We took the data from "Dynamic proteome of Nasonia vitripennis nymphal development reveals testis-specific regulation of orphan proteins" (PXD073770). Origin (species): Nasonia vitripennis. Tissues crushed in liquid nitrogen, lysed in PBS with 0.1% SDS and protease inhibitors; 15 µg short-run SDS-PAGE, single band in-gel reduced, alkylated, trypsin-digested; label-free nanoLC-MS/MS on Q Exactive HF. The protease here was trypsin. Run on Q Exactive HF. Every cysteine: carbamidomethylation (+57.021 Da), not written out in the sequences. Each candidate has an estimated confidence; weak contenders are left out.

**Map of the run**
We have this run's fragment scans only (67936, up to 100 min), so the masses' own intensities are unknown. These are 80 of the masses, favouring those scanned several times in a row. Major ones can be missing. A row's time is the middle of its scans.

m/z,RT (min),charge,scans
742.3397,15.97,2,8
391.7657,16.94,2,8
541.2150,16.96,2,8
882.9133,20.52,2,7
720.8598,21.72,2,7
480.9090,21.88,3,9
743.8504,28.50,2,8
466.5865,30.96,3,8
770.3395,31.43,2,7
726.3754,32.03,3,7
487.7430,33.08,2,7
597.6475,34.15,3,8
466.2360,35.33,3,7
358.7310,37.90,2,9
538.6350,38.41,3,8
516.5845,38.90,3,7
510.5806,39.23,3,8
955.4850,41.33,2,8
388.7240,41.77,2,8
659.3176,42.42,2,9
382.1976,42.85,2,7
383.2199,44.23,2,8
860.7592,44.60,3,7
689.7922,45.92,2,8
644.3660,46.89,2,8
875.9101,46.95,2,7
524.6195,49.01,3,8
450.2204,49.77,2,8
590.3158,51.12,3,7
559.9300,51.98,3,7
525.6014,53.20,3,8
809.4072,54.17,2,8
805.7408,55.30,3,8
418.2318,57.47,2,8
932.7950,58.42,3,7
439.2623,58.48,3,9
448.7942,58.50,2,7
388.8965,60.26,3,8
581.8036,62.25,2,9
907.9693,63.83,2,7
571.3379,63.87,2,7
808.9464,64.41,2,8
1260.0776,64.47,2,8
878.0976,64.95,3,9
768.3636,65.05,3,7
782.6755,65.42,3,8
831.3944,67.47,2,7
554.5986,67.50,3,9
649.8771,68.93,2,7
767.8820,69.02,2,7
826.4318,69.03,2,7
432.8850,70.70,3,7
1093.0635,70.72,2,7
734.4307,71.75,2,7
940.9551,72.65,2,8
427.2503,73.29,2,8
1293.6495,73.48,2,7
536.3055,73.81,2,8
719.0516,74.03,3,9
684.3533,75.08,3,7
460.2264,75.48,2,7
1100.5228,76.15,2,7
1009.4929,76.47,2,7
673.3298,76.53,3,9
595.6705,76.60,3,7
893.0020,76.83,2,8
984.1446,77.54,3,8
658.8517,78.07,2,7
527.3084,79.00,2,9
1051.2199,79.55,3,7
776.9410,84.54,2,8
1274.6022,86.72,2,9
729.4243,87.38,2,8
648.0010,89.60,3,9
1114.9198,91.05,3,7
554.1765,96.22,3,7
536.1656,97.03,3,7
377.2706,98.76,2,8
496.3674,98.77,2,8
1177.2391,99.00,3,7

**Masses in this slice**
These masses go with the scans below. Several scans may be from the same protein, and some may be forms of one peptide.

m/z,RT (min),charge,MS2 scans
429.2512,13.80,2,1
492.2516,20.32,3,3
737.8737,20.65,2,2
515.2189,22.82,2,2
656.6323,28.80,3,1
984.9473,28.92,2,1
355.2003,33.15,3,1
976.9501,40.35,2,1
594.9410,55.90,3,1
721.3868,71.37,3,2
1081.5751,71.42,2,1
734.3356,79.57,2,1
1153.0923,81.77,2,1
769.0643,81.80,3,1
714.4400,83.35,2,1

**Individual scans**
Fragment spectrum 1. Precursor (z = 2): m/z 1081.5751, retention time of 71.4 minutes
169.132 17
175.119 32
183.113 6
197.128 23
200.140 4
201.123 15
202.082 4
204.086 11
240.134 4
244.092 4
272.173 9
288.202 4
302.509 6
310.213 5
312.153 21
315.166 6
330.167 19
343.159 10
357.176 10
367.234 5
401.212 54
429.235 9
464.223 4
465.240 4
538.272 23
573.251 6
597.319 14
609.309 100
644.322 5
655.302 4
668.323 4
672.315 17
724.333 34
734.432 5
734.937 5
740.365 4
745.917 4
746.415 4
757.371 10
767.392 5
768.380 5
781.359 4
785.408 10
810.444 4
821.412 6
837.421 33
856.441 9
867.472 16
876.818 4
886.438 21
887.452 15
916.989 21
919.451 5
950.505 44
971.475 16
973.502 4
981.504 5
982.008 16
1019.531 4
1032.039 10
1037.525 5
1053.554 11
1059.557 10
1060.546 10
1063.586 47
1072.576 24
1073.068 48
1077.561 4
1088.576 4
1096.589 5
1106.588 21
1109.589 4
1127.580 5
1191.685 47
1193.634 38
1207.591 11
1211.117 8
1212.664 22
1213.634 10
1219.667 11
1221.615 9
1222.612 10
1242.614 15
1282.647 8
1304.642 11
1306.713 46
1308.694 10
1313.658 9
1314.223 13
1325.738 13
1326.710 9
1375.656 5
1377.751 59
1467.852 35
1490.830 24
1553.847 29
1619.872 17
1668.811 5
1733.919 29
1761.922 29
Interpreted peaks: [(175.119, "y1"), (401.212, "y3"), (538.272, "y4"), (609.309, "y5"), (724.333, "y6"), (837.421, "y7"), (950.505, "y8"), (1063.586, "y9"), (1191.685, "y10"), (1306.713, "y11"), (1377.751, "y12"), (1490.830, "y13"), (745.917, "y13++"), (1619.872, "y14"), (810.444, "y14++"), (1733.919, "y15"), (867.472, "y15++"), (916.989, "y16++"), (981.504, "y17++"), (1032.039, "y18++"), (201.123, "b2"), (330.167, "b3"), (429.235, "b4"), (672.315, "b6"), (785.408, "b7"), (856.441, "b8"), (971.475, "b9"), (1212.664, "b11"), (1325.738, "b12"), (1553.847, "b14"), (1761.922, "b16"), (183.113, "b2-H2O"), (312.153, "b3-H2O"), (655.302, "b6-NH3"), (767.392, "b7-H2O"), (768.380, "b7-NH3"), (1308.694, "b12-NH3"), (644.322, "a6"), (1072.576, "parent-H2O++"), (1073.068, "parent-NH3++"), (244.092, "internal-NE"), (315.166, "internal-ADK"), (343.159, "internal-EVN"), (357.176, "internal-NEL"), (746.415, "y13++ isotope")]
Rank 1: VTEVNELADKLLLDAHPER (99%)
Source protein: Spectrin alpha chain (A0A7M7IPM5)

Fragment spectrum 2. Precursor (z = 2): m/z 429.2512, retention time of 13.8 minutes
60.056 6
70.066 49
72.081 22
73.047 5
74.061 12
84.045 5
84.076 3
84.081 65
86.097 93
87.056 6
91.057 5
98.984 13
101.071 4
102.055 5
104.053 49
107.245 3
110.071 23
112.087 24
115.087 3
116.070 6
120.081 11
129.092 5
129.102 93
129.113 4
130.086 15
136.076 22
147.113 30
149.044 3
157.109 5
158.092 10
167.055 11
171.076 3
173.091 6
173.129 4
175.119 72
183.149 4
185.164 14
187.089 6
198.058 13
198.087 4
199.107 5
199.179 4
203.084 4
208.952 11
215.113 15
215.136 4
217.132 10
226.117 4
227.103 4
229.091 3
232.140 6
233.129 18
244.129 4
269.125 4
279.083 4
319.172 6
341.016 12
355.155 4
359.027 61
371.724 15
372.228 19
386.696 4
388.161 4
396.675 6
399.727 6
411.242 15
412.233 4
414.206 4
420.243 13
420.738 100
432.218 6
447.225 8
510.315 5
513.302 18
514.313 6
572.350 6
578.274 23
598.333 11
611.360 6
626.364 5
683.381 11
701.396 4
Interpreted peaks: [(175.119, "y1"), (232.140, "y2"), (572.350, "y5"), (701.396, "y6"), (414.206, "b3"), (626.364, "b5"), (683.381, "b6"), (157.109, "y1-H2O"), (158.092, "y1-NH3"), (215.113, "y2-NH3"), (269.125, "b2-NH3"), (129.113, "a1"), (420.243, "parent-H2O++"), (420.738, "parent-NH3++"), (72.081, "imm. V"), (84.045, "imm. E-H2O"), (86.097, "imm. L/I"), (101.071, "imm. Q"), (102.055, "imm. E"), (112.087, "imm. R-NH3")]
Rank 1: REQVLGR (95%)
Source protein: Spectrin alpha chain (A0A7M7IPM5)

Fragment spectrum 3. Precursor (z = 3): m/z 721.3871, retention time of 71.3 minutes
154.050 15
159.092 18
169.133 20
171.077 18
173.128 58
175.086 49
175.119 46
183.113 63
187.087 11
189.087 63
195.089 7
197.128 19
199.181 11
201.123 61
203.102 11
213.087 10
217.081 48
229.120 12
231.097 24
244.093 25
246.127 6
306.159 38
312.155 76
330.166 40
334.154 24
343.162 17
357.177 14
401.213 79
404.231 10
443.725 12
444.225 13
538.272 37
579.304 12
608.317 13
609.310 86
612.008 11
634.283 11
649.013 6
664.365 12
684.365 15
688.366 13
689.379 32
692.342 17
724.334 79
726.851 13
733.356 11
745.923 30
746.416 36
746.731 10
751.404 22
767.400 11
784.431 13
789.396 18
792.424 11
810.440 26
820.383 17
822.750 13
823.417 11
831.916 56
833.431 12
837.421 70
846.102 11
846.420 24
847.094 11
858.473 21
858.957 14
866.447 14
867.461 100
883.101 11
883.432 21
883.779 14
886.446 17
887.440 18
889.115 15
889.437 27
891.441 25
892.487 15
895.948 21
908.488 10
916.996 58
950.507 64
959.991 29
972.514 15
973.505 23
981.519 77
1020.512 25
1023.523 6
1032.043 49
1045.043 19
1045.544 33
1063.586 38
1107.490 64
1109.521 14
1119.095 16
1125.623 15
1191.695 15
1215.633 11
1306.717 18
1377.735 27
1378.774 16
Same neutral mass as scan 1, in a different charge state and at about the same time. Recurring here: that scan's y11, y12, y13++, y14++, y15++, y16++, y17++ and y18++.
Interpreted peaks: [(175.119, "y1"), (401.213, "y3"), (538.272, "y4"), (609.310, "y5"), (724.334, "y6"), (837.421, "y7"), (950.507, "y8"), (1063.586, "y9"), (1191.695, "y10"), (1306.717, "y11"), (1377.735, "y12"), (689.379, "y12++"), (745.923, "y13++"), (810.440, "y14++"), (867.461, "y15++"), (916.996, "y16++"), (981.519, "y17++"), (1032.043, "y18++"), (688.366, "y18+++"), (201.123, "b2"), (330.166, "b3"), (820.383, "y7-NH3"), (858.957, "y15-NH3++"), (908.488, "y16-NH3++"), (972.514, "y17-H2O++"), (1023.523, "y18-NH3++"), (183.113, "b2-H2O"), (312.155, "b3-H2O"), (767.400, "b7-H2O"), (173.128, "a2"), (203.102, "internal-TE-CO"), (213.087, "internal-TE-H2O"), (229.120, "internal-EV"), (231.097, "internal-TE"), (244.093, "internal-NE"), (343.162, "internal-EVN"), (357.177, "internal-NEL")]
Rank 1: VTEVNELADKLLLDAHPER (99%)
Source protein: Spectrin alpha chain (A0A7M7IPM5)

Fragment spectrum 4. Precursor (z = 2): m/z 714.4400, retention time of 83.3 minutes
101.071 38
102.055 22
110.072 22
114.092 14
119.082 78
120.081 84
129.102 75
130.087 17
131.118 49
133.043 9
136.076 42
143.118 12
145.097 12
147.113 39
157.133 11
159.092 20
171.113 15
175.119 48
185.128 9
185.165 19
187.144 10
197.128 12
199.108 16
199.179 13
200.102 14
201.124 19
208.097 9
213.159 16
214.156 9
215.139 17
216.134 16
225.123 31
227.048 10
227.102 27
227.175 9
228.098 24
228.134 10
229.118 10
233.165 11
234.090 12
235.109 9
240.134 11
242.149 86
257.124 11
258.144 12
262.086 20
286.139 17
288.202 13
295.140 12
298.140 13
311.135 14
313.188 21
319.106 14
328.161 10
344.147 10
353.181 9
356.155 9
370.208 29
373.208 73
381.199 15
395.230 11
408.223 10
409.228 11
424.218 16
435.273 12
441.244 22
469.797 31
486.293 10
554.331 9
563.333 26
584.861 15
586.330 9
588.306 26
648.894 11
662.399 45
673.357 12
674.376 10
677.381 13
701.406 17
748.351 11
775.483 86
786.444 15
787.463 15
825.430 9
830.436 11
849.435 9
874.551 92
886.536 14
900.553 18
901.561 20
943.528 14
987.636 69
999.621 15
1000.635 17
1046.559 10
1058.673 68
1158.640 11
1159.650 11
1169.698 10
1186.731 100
Interpreted peaks: [(175.119, "y1"), (288.202, "y2"), (435.273, "y3"), (563.333, "y4"), (662.399, "y5"), (775.483, "y6"), (874.551, "y7"), (987.636, "y8"), (1058.673, "y9"), (1186.731, "y10"), (242.149, "b2"), (370.208, "b3"), (441.244, "b4"), (554.331, "b5"), (1169.698, "y10-NH3"), (225.123, "b2-NH3"), (353.181, "b3-NH3"), (424.218, "b4-NH3"), (214.156, "a2"), (313.188, "internal-QAL"), (328.161, "internal-QQA"), (101.071, "imm. Q"), (120.081, "imm. F")]
Rank 1: LQQALVLVQFIR (99%)
Source protein: Spectrin alpha chain (A0A7M7IPM5)

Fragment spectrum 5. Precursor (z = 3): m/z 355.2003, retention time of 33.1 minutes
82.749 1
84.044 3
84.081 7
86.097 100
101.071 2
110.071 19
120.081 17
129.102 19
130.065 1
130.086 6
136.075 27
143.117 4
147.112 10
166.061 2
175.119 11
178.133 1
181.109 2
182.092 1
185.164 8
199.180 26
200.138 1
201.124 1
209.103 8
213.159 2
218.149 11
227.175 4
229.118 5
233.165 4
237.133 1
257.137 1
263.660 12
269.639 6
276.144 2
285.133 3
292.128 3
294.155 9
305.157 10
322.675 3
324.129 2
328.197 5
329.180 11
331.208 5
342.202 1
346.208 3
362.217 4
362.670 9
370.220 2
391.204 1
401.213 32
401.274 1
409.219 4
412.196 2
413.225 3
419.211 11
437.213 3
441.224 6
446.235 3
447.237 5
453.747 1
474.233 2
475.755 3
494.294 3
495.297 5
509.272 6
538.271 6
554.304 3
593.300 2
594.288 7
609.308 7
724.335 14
Compared with scan 1, this peptide measures about 1098.56 Da lighter. The peaks in common include that scan's y1, y3, y4, y5 and y6. Shifted by that mass: scan 1's b12 to 227.175 (b2 here).
Interpreted peaks: [(175.119, "y1"), (401.213, "y3"), (538.271, "y4"), (269.639, "y4++"), (609.308, "y5"), (305.157, "y5++"), (724.335, "y6"), (362.670, "y6++"), (419.211, "y7++"), (475.755, "y8++"), (227.175, "b2"), (199.180, "a2"), (181.109, "internal-AH-CO"), (201.124, "internal-LD-CO"), (209.103, "internal-AH"), (229.118, "internal-LD"), (324.129, "internal-DAH"), (342.202, "internal-LLD"), (437.213, "internal-LDAH"), (84.044, "imm. E-H2O"), (86.097, "imm. L/I"), (110.071, "imm. H")]
Rank 1: LLLDAHPER (99%)
Source protein: Spectrin alpha chain (A0A7M7IPM5)

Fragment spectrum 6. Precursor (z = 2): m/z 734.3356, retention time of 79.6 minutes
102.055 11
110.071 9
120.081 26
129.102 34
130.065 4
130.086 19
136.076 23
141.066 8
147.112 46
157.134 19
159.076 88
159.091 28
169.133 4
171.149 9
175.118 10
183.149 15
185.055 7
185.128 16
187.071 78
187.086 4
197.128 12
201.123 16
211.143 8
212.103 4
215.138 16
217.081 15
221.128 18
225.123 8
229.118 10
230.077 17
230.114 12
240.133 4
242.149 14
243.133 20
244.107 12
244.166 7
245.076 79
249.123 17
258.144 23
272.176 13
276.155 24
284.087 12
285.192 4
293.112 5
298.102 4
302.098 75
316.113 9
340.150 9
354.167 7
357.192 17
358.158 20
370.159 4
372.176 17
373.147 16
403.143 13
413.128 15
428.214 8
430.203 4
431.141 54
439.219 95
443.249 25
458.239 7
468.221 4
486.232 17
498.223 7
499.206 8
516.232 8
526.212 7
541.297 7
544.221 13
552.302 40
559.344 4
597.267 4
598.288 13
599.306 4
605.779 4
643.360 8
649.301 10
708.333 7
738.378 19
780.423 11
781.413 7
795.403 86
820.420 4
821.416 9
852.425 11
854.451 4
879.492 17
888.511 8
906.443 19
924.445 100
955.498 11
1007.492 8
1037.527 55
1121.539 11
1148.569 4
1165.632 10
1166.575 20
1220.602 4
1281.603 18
Interpreted peaks: [(147.112, "y1"), (276.155, "y2"), (439.219, "y3"), (552.302, "y4"), (738.378, "y5"), (795.403, "y6"), (924.445, "y7"), (1037.527, "y8"), (1166.575, "y9"), (1281.603, "y10"), (187.071, "b2"), (302.098, "b3"), (431.141, "b4"), (544.221, "b5"), (129.102, "y1-H2O"), (130.086, "y1-NH3"), (258.144, "y2-H2O"), (906.443, "y7-H2O"), (1148.569, "y9-H2O"), (284.087, "b3-H2O"), (413.128, "b4-H2O"), (526.212, "b5-H2O"), (159.076, "a2"), (403.143, "a4"), (516.232, "a5"), (215.138, "internal-EL-CO"), (217.081, "internal-DE-CO"), (225.123, "internal-EL-H2O"), (243.133, "internal-EL"), (244.107, "internal-GW"), (245.076, "internal-DE"), (293.112, "internal-YE"), (298.102, "internal-ADE-H2O"), (316.113, "internal-ADE"), (340.150, "internal-DEL-H2O"), (354.167, "internal-ELE-H2O"), (357.192, "internal-GWI"), (358.158, "internal-DEL"), (372.176, "internal-ELE"), (373.147, "internal-EGW"), (486.232, "internal-LEGW"), (102.055, "imm. E"), (136.076, "imm. Y"), (159.091, "imm. W")]
Rank 1: DADELEGWIYEK (99%)
Source protein: Spectrin alpha chain (A0A7M7IPM5)

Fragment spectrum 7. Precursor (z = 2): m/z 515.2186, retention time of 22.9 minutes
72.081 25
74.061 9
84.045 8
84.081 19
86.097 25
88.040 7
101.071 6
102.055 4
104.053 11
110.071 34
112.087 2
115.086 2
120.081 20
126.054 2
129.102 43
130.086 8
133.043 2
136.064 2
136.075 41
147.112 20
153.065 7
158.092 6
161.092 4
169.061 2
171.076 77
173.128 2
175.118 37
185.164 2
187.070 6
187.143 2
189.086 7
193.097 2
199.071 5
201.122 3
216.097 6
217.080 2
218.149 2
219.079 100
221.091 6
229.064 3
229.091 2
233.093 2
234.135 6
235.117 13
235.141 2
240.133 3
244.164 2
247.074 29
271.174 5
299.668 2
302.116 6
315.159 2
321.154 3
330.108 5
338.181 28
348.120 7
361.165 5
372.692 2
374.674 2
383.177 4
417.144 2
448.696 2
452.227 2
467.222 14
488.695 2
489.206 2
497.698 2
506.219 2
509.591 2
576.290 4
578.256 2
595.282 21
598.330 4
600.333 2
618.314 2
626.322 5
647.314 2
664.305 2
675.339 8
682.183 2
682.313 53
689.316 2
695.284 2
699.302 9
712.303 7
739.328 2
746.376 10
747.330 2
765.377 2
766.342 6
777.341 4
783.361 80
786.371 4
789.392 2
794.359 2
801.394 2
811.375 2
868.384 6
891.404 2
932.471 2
Interpreted peaks: [(175.118, "y1"), (338.181, "y2"), (467.222, "y3"), (595.282, "y4"), (682.313, "y5"), (783.361, "y6"), (247.074, "b2"), (348.120, "b3"), (158.092, "y1-NH3"), (321.154, "y2-NH3"), (578.256, "y4-NH3"), (664.305, "y5-H2O"), (383.177, "y6-H2O++"), (448.696, "y7-H2O++"), (229.064, "b2-H2O"), (330.108, "b3-H2O"), (417.144, "b4-H2O"), (88.040, "a1"), (219.079, "a2"), (161.092, "internal-TS-CO"), (171.076, "internal-TS-H2O"), (189.086, "internal-TS"), (216.097, "internal-SQ"), (233.093, "internal-MT"), (74.061, "imm. T"), (84.045, "imm. E-H2O"), (101.071, "imm. Q"), (102.055, "imm. E"), (104.053, "imm. M"), (112.087, "imm. R-NH3"), (136.075, "imm. Y")]
Rank 1: DMTSQEYR (99%)
Source protein: Spectrin alpha chain (A0A7M7IPM5)

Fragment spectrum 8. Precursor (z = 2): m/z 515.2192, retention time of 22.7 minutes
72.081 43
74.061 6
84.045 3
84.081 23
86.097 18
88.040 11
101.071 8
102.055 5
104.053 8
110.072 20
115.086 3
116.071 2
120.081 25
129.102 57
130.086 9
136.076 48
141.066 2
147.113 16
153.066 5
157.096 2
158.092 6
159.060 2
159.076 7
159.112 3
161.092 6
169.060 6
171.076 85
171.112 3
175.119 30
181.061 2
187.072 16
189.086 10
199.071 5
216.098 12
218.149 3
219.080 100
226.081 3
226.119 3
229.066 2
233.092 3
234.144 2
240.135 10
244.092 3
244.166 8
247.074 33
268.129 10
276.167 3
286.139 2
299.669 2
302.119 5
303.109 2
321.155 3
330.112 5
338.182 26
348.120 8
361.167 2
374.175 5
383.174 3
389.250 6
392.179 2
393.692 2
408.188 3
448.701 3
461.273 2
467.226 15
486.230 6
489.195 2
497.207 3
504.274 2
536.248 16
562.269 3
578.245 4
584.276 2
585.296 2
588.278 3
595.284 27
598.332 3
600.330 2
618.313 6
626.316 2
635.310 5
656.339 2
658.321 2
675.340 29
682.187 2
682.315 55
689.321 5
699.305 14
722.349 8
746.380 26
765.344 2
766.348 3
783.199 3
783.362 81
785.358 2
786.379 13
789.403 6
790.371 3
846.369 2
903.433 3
The same precursor as scan 7 and at about the same time. Shared peaks include that scan's b2, b3, y1, y2, y3, y4, y5 and y6.
Interpreted peaks: [(175.119, "y1"), (338.182, "y2"), (467.226, "y3"), (595.284, "y4"), (682.315, "y5"), (783.362, "y6"), (247.074, "b2"), (348.120, "b3"), (158.092, "y1-NH3"), (321.155, "y2-NH3"), (765.344, "y6-H2O"), (448.701, "y7-H2O++"), (229.066, "b2-H2O"), (330.112, "b3-H2O"), (88.040, "a1"), (219.080, "a2"), (161.092, "internal-TS-CO"), (171.076, "internal-TS-H2O"), (189.086, "internal-TS"), (216.098, "internal-SQ"), (74.061, "imm. T"), (84.045, "imm. E-H2O"), (101.071, "imm. Q"), (102.055, "imm. E"), (104.053, "imm. M"), (136.076, "imm. Y")]
Rank 1: DMTSQEYR (99%)
Source protein: Spectrin alpha chain (A0A7M7IPM5)

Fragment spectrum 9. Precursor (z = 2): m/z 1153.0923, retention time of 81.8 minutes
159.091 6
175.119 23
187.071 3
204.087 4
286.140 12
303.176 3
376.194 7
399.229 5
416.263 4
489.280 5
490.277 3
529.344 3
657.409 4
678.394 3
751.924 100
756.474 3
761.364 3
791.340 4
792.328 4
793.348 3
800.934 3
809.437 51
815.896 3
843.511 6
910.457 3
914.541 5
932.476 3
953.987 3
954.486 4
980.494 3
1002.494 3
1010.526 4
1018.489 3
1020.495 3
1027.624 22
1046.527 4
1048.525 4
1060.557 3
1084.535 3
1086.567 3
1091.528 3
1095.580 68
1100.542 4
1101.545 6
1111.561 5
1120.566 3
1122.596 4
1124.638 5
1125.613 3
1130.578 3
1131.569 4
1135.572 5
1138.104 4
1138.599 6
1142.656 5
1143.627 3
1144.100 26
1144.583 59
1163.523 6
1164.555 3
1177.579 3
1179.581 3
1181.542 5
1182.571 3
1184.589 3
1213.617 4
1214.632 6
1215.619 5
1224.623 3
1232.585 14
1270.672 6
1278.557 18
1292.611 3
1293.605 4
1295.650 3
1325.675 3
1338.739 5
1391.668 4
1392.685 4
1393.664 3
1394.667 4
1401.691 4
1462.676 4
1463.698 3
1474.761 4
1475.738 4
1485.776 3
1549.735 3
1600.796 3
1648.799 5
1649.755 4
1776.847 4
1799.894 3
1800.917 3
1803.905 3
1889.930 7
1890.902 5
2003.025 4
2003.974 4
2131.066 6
Interpreted peaks: [(175.119, "y1"), (303.176, "y2"), (416.263, "y3"), (529.344, "y4"), (657.409, "y5"), (756.474, "y6"), (843.511, "y7"), (914.541, "y8"), (1027.624, "y9"), (1142.656, "y10"), (678.394, "y12++"), (751.924, "y13++"), (809.437, "y14++"), (910.457, "y16++"), (953.987, "y17++"), (1010.526, "y18++"), (1095.580, "y20++"), (187.071, "b2"), (286.140, "b3"), (399.229, "b4"), (1163.523, "b11"), (1278.557, "b12"), (1391.668, "b13"), (1462.676, "b14"), (1549.735, "b15"), (1648.799, "b16"), (1776.847, "b17"), (1889.930, "b18"), (2003.025, "b19"), (2131.066, "b20"), (1124.638, "y10-H2O"), (1125.613, "y10-NH3"), (1338.739, "y12-NH3"), (800.934, "y14-NH3++"), (1086.567, "y20-H2O++"), (815.896, "b16-H2O++"), (1144.100, "parent-H2O++"), (1144.583, "parent-NH3++"), (954.486, "y17++ isotope")]
Rank 1: DAVLSSDDFGRDLASVQLLQR (99%)
Source protein: Spectrin alpha chain (A0A7M7IPM5)

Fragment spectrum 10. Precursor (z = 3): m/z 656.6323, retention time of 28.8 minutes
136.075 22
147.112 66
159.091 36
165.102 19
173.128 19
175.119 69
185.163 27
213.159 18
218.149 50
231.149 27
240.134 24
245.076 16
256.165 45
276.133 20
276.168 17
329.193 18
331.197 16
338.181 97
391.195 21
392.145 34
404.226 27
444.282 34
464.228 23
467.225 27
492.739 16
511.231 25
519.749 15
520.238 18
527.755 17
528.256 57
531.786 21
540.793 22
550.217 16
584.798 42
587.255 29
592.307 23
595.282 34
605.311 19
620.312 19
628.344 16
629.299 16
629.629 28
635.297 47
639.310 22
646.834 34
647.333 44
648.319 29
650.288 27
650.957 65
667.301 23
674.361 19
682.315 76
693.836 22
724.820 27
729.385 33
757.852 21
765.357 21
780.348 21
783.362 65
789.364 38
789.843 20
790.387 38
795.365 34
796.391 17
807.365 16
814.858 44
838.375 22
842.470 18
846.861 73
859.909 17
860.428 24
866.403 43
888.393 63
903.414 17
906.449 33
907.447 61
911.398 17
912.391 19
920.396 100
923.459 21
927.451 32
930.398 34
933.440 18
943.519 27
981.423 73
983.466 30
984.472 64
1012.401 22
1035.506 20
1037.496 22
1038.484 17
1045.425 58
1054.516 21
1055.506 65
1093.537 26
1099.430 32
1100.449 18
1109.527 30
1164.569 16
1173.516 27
Compared with scan 8, this peptide measures about 938.45 Da heavier. Recurring here: that scan's y1, y2, y3, y4, y5 and y6.
Interpreted peaks: [(175.119, "y1"), (338.181, "y2"), (467.225, "y3"), (595.282, "y4"), (682.315, "y5"), (783.362, "y6"), (930.398, "y7"), (1045.425, "y8"), (1173.516, "y9"), (724.820, "y11++"), (846.861, "y13++"), (920.396, "y14++"), (276.168, "b2"), (391.195, "b3"), (520.238, "b4"), (667.301, "b5"), (795.365, "b6"), (923.459, "b7"), (1038.484, "b8"), (519.749, "b8++"), (765.357, "y6-H2O"), (866.403, "y7-CH4SO"), (912.391, "y7-H2O"), (981.423, "y8-CH4SO"), (780.348, "y12-H2O++"), (814.858, "y13-CH4SO++"), (888.393, "y14-CH4SO++"), (911.398, "y14-H2O++"), (511.231, "b8-NH3++"), (639.310, "a5"), (635.297, "parent-CH4SO+++"), (650.957, "parent-NH3+++"), (392.145, "internal-FDE"), (136.075, "imm. Y")]
Rank 1: KFDEFQKDM(+15.99)TSQEYR (99%)
Source protein: Spectrin alpha chain (A0A7M7IPM5)
Likely also present: AAIAGHDGNVWAK [z=2] - y1 147.112, y2 218.149, b3 256.165, y3 404.226, y6 674.361, y9 983.466

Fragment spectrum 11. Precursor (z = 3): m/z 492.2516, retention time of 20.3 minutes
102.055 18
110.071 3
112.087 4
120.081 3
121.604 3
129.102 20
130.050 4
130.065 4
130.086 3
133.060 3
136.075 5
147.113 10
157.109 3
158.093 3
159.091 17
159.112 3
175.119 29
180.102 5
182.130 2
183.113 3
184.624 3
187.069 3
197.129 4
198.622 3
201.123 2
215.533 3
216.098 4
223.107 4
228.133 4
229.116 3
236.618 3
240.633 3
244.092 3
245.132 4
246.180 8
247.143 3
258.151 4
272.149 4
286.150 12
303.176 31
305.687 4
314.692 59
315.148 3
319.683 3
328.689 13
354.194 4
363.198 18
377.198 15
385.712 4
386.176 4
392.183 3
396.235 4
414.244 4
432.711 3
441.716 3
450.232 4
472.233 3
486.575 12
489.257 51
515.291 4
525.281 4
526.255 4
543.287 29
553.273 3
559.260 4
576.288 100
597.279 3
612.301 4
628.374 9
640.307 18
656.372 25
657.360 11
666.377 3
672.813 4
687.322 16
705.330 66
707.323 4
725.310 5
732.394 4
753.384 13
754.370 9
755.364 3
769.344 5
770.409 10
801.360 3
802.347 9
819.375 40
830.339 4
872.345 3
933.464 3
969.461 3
Interpreted peaks: [(175.119, "y1"), (303.176, "y2"), (489.257, "y3"), (245.132, "y3++"), (576.288, "y4"), (705.330, "y5"), (819.375, "y6"), (414.244, "b3"), (543.287, "b4"), (272.149, "b4++"), (656.372, "b5"), (328.689, "b5++"), (770.409, "b6"), (385.712, "b6++"), (450.232, "b7++"), (157.109, "y1-H2O"), (158.093, "y1-NH3"), (286.150, "y2-NH3"), (472.233, "y3-NH3"), (236.618, "y3-NH3++"), (559.260, "y4-NH3"), (687.322, "y5-H2O"), (801.360, "y6-H2O"), (802.347, "y6-NH3"), (396.235, "b3-H2O"), (198.622, "b3-H2O++"), (525.281, "b4-H2O"), (319.683, "b5-H2O++"), (753.384, "b6-NH3"), (377.198, "b6-NH3++"), (441.716, "b7-NH3++"), (969.461, "b8-NH3"), (515.291, "a4"), (628.374, "a5"), (486.575, "parent-NH3+++"), (216.098, "internal-NE-CO"), (228.133, "internal-LN"), (244.092, "internal-NE"), (102.055, "imm. E"), (112.087, "imm. R-NH3"), (159.091, "imm. W")]
Rank 1: RKEELNESWQR (99%)
Source protein: Spectrin alpha chain (A0A7M7IPM5)

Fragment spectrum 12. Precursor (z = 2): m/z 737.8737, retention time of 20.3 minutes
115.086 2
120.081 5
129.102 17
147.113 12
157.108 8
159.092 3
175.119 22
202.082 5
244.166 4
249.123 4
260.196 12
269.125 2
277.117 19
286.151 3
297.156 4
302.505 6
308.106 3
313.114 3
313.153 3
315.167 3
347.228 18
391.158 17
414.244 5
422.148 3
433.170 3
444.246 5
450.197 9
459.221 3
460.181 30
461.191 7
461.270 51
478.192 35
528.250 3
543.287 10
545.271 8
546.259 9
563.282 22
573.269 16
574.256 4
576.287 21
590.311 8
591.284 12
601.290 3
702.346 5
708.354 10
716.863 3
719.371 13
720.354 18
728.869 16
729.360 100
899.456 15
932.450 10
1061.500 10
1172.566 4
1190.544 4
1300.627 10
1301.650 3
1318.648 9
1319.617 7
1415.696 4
The same neutral mass as scan 11, in a different charge state and at about the same time. Shared peaks include scan 11's b3, b4, y1 and y4.
Interpreted peaks: [(175.119, "y1"), (576.287, "y4"), (932.450, "y7"), (1061.500, "y8"), (1190.544, "y9"), (414.244, "b3"), (543.287, "b4"), (899.456, "b7"), (1172.566, "b9"), (1300.627, "b10"), (157.108, "y1-H2O"), (286.151, "y2-NH3"), (728.869, "parent-H2O++"), (729.360, "parent-NH3++"), (159.092, "imm. W")]
Rank 1: RKEELNESWQR (99%)
Source protein: Spectrin alpha chain (A0A7M7IPM5)

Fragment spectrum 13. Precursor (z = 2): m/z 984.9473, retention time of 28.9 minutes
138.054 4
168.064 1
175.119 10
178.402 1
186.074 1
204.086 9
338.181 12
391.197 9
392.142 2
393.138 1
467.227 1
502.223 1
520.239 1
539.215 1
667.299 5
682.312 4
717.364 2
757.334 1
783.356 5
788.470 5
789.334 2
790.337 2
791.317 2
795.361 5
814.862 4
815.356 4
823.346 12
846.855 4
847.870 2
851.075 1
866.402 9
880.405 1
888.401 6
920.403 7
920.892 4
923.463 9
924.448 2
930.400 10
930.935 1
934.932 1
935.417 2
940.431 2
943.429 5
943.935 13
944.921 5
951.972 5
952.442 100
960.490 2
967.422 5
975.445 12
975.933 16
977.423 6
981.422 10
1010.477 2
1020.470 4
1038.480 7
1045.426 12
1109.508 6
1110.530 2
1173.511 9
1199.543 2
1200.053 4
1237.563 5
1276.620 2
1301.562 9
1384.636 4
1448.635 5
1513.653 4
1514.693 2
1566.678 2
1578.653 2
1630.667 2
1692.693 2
Interpreted peaks: [(175.119, "y1"), (338.181, "y2"), (467.227, "y3"), (682.312, "y5"), (783.356, "y6"), (930.400, "y7"), (1045.426, "y8"), (1173.511, "y9"), (1301.562, "y10"), (1448.635, "y11"), (789.334, "y12++"), (1692.693, "y13"), (846.855, "y13++"), (920.403, "y14++"), (391.197, "b3"), (520.239, "b4"), (667.299, "b5"), (795.361, "b6"), (923.463, "b7"), (1038.480, "b8"), (1630.667, "b13"), (981.422, "y8-CH4SO"), (1109.508, "y9-CH4SO"), (1384.636, "y11-CH4SO"), (814.862, "y13-CH4SO++"), (502.223, "b4-H2O"), (1020.470, "b8-H2O"), (952.442, "parent-CH4SO++"), (975.445, "parent-H2O++"), (975.933, "parent-NH3++"), (392.142, "internal-FDE"), (815.356, "y13-CH4SO++ isotope")]
Rank 1: KFDEFQKDM(+15.99)TSQEYR isolated at M+1 (99%)
Source protein: Spectrin alpha chain (A0A7M7IPM5)

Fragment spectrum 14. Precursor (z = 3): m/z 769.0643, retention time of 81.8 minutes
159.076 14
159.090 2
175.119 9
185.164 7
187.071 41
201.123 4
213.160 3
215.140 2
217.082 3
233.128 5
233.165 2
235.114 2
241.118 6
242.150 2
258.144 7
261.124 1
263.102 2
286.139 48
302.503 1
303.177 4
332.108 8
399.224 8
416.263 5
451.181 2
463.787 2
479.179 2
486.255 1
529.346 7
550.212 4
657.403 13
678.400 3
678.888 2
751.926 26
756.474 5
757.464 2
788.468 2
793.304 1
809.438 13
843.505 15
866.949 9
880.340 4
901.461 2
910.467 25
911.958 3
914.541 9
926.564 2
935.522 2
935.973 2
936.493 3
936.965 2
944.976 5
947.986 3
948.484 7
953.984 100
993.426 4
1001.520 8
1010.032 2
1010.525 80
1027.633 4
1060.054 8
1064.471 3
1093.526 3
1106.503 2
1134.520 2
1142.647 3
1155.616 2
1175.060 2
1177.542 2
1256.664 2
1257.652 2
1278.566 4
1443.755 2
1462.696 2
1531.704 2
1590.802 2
Same neutral mass as scan 9, in a different charge state and at about the same time. The peaks in common include that scan's y8, y9, y10, y13++, y14++, y16++, y17++ and y18++.
Interpreted peaks: [(175.119, "y1"), (303.177, "y2"), (416.263, "y3"), (529.346, "y4"), (657.403, "y5"), (756.474, "y6"), (843.505, "y7"), (914.541, "y8"), (1027.633, "y9"), (1142.647, "y10"), (751.926, "y13++"), (809.438, "y14++"), (866.949, "y15++"), (910.467, "y16++"), (953.984, "y17++"), (1010.525, "y18++"), (1060.054, "y19++"), (187.071, "b2"), (286.139, "b3"), (399.224, "b4"), (486.255, "b5"), (1278.566, "b12"), (901.461, "y16-H2O++"), (944.976, "y17-H2O++"), (1001.520, "y18-H2O++"), (1531.704, "b15-H2O"), (159.076, "a2"), (258.144, "a3"), (185.164, "internal-VL-CO"), (201.123, "internal-LS"), (213.160, "internal-VL"), (242.150, "internal-QL"), (263.102, "internal-DF")]
Rank 1: DAVLSSDDFGRDLASVQLLQR (99%)
Source protein: Spectrin alpha chain (A0A7M7IPM5)

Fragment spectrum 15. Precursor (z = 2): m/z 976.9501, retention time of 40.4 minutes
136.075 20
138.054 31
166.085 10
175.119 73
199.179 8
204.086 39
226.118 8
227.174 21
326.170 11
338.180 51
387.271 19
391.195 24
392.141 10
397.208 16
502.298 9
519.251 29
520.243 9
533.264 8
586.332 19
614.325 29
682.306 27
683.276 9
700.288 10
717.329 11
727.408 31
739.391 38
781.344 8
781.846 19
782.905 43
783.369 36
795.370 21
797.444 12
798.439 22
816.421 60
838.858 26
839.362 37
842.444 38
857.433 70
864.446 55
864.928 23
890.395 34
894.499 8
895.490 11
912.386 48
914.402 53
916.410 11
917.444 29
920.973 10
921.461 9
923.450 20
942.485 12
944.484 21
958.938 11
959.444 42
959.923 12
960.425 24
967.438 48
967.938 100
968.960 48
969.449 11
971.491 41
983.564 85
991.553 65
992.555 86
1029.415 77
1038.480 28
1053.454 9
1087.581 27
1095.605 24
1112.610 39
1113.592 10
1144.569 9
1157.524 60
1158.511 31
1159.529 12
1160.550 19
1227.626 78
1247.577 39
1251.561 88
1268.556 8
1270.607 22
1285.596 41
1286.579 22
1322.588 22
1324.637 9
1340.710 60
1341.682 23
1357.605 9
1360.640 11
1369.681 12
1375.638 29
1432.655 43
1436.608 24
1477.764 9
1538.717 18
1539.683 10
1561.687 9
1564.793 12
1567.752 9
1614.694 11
Interpreted peaks: [(175.119, "y1"), (338.180, "y2"), (682.306, "y5"), (783.369, "y6"), (914.402, "y7"), (1029.415, "y8"), (1157.524, "y9"), (1285.596, "y10"), (1432.655, "y11"), (1561.687, "y12"), (781.344, "y12++"), (838.858, "y13++"), (912.386, "y14++"), (391.195, "b3"), (520.243, "b4"), (795.370, "b6"), (923.450, "b7"), (1038.480, "b8"), (1357.605, "b11"), (1614.694, "b13"), (1268.556, "y10-NH3"), (967.438, "parent-H2O++"), (967.938, "parent-NH3++"), (392.141, "internal-FDE"), (519.251, "internal-FQKD"), (136.075, "imm. Y"), (781.846, "y12++ isotope"), (839.362, "y13++ isotope")]
Rank 1: KFDEFQKDMTSQEYR isolated at M+1 (99%)
Source protein: Spectrin alpha chain (A0A7M7IPM5)

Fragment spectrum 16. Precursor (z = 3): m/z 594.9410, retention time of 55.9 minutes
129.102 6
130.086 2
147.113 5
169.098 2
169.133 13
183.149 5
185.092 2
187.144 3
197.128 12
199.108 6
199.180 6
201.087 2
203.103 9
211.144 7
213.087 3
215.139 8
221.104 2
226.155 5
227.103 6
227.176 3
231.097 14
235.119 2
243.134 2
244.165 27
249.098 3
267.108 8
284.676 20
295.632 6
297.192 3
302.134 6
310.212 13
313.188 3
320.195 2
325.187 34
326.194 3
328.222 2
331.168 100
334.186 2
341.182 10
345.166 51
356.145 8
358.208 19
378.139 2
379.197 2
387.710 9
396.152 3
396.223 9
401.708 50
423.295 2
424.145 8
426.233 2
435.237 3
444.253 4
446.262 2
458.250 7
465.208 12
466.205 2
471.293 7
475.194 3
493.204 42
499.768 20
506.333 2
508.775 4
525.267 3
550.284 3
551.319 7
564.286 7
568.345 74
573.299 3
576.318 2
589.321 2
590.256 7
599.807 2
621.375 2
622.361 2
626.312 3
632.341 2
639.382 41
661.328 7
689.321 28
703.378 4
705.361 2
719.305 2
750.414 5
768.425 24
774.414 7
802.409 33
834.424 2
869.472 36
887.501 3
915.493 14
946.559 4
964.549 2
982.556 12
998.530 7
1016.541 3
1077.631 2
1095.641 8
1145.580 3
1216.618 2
Interpreted peaks: [(147.113, "y1"), (446.262, "y4"), (632.341, "y5"), (703.378, "y6"), (834.424, "y7"), (719.305, "b6"), (129.102, "y1-H2O"), (130.086, "y1-NH3"), (466.205, "b8-H2O++")]
Rank 1: FNRDADETMAWIGEK (55%)
Source protein: Spectrin alpha chain (A0A7M7IPM5), if the peptide is right

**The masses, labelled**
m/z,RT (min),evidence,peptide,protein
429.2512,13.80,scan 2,REQVLGR,Spectrin alpha chain (A0A7M7IPM5)
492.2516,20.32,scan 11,RKEELNESWQR,Spectrin alpha chain (A0A7M7IPM5)
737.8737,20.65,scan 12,RKEELNESWQR,Spectrin alpha chain (A0A7M7IPM5)
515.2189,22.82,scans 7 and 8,DMTSQEYR,Spectrin alpha chain (A0A7M7IPM5)
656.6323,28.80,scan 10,KFDEFQKDM(+15.99)TSQEYR,Spectrin alpha chain (A0A7M7IPM5)
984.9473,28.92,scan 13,KFDEFQKDM(+15.99)TSQEYR isolated at M+1,Spectrin alpha chain (A0A7M7IPM5)
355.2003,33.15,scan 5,LLLDAHPER,Spectrin alpha chain (A0A7M7IPM5)
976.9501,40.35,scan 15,KFDEFQKDMTSQEYR isolated at M+1,Spectrin alpha chain (A0A7M7IPM5)
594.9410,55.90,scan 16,FNRDADETMAWIGEK (uncertain),"Spectrin alpha chain (A0A7M7IPM5), if the peptide is right"
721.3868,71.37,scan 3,VTEVNELADKLLLDAHPER,Spectrin alpha chain (A0A7M7IPM5)
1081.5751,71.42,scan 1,VTEVNELADKLLLDAHPER,Spectrin alpha chain (A0A7M7IPM5)
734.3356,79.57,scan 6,DADELEGWIYEK,Spectrin alpha chain (A0A7M7IPM5)
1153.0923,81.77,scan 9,DAVLSSDDFGRDLASVQLLQR,Spectrin alpha chain (A0A7M7IPM5)
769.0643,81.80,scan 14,DAVLSSDDFGRDLASVQLLQR,Spectrin alpha chain (A0A7M7IPM5)
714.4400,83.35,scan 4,LQQALVLVQFIR,Spectrin alpha chain (A0A7M7IPM5)

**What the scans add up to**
- Scans 1, 2, 3, 4, 5, 6, 7, 8, 9, 10, 11, 12, 13, 14 and 15: 9 peptides of Spectrin alpha chain (A0A7M7IPM5). These scans cover residues 23-29, 56-67, 149-160, 194-227, 233-243 and 279-299 of its 2436 residues. Scan 16 may belong here too.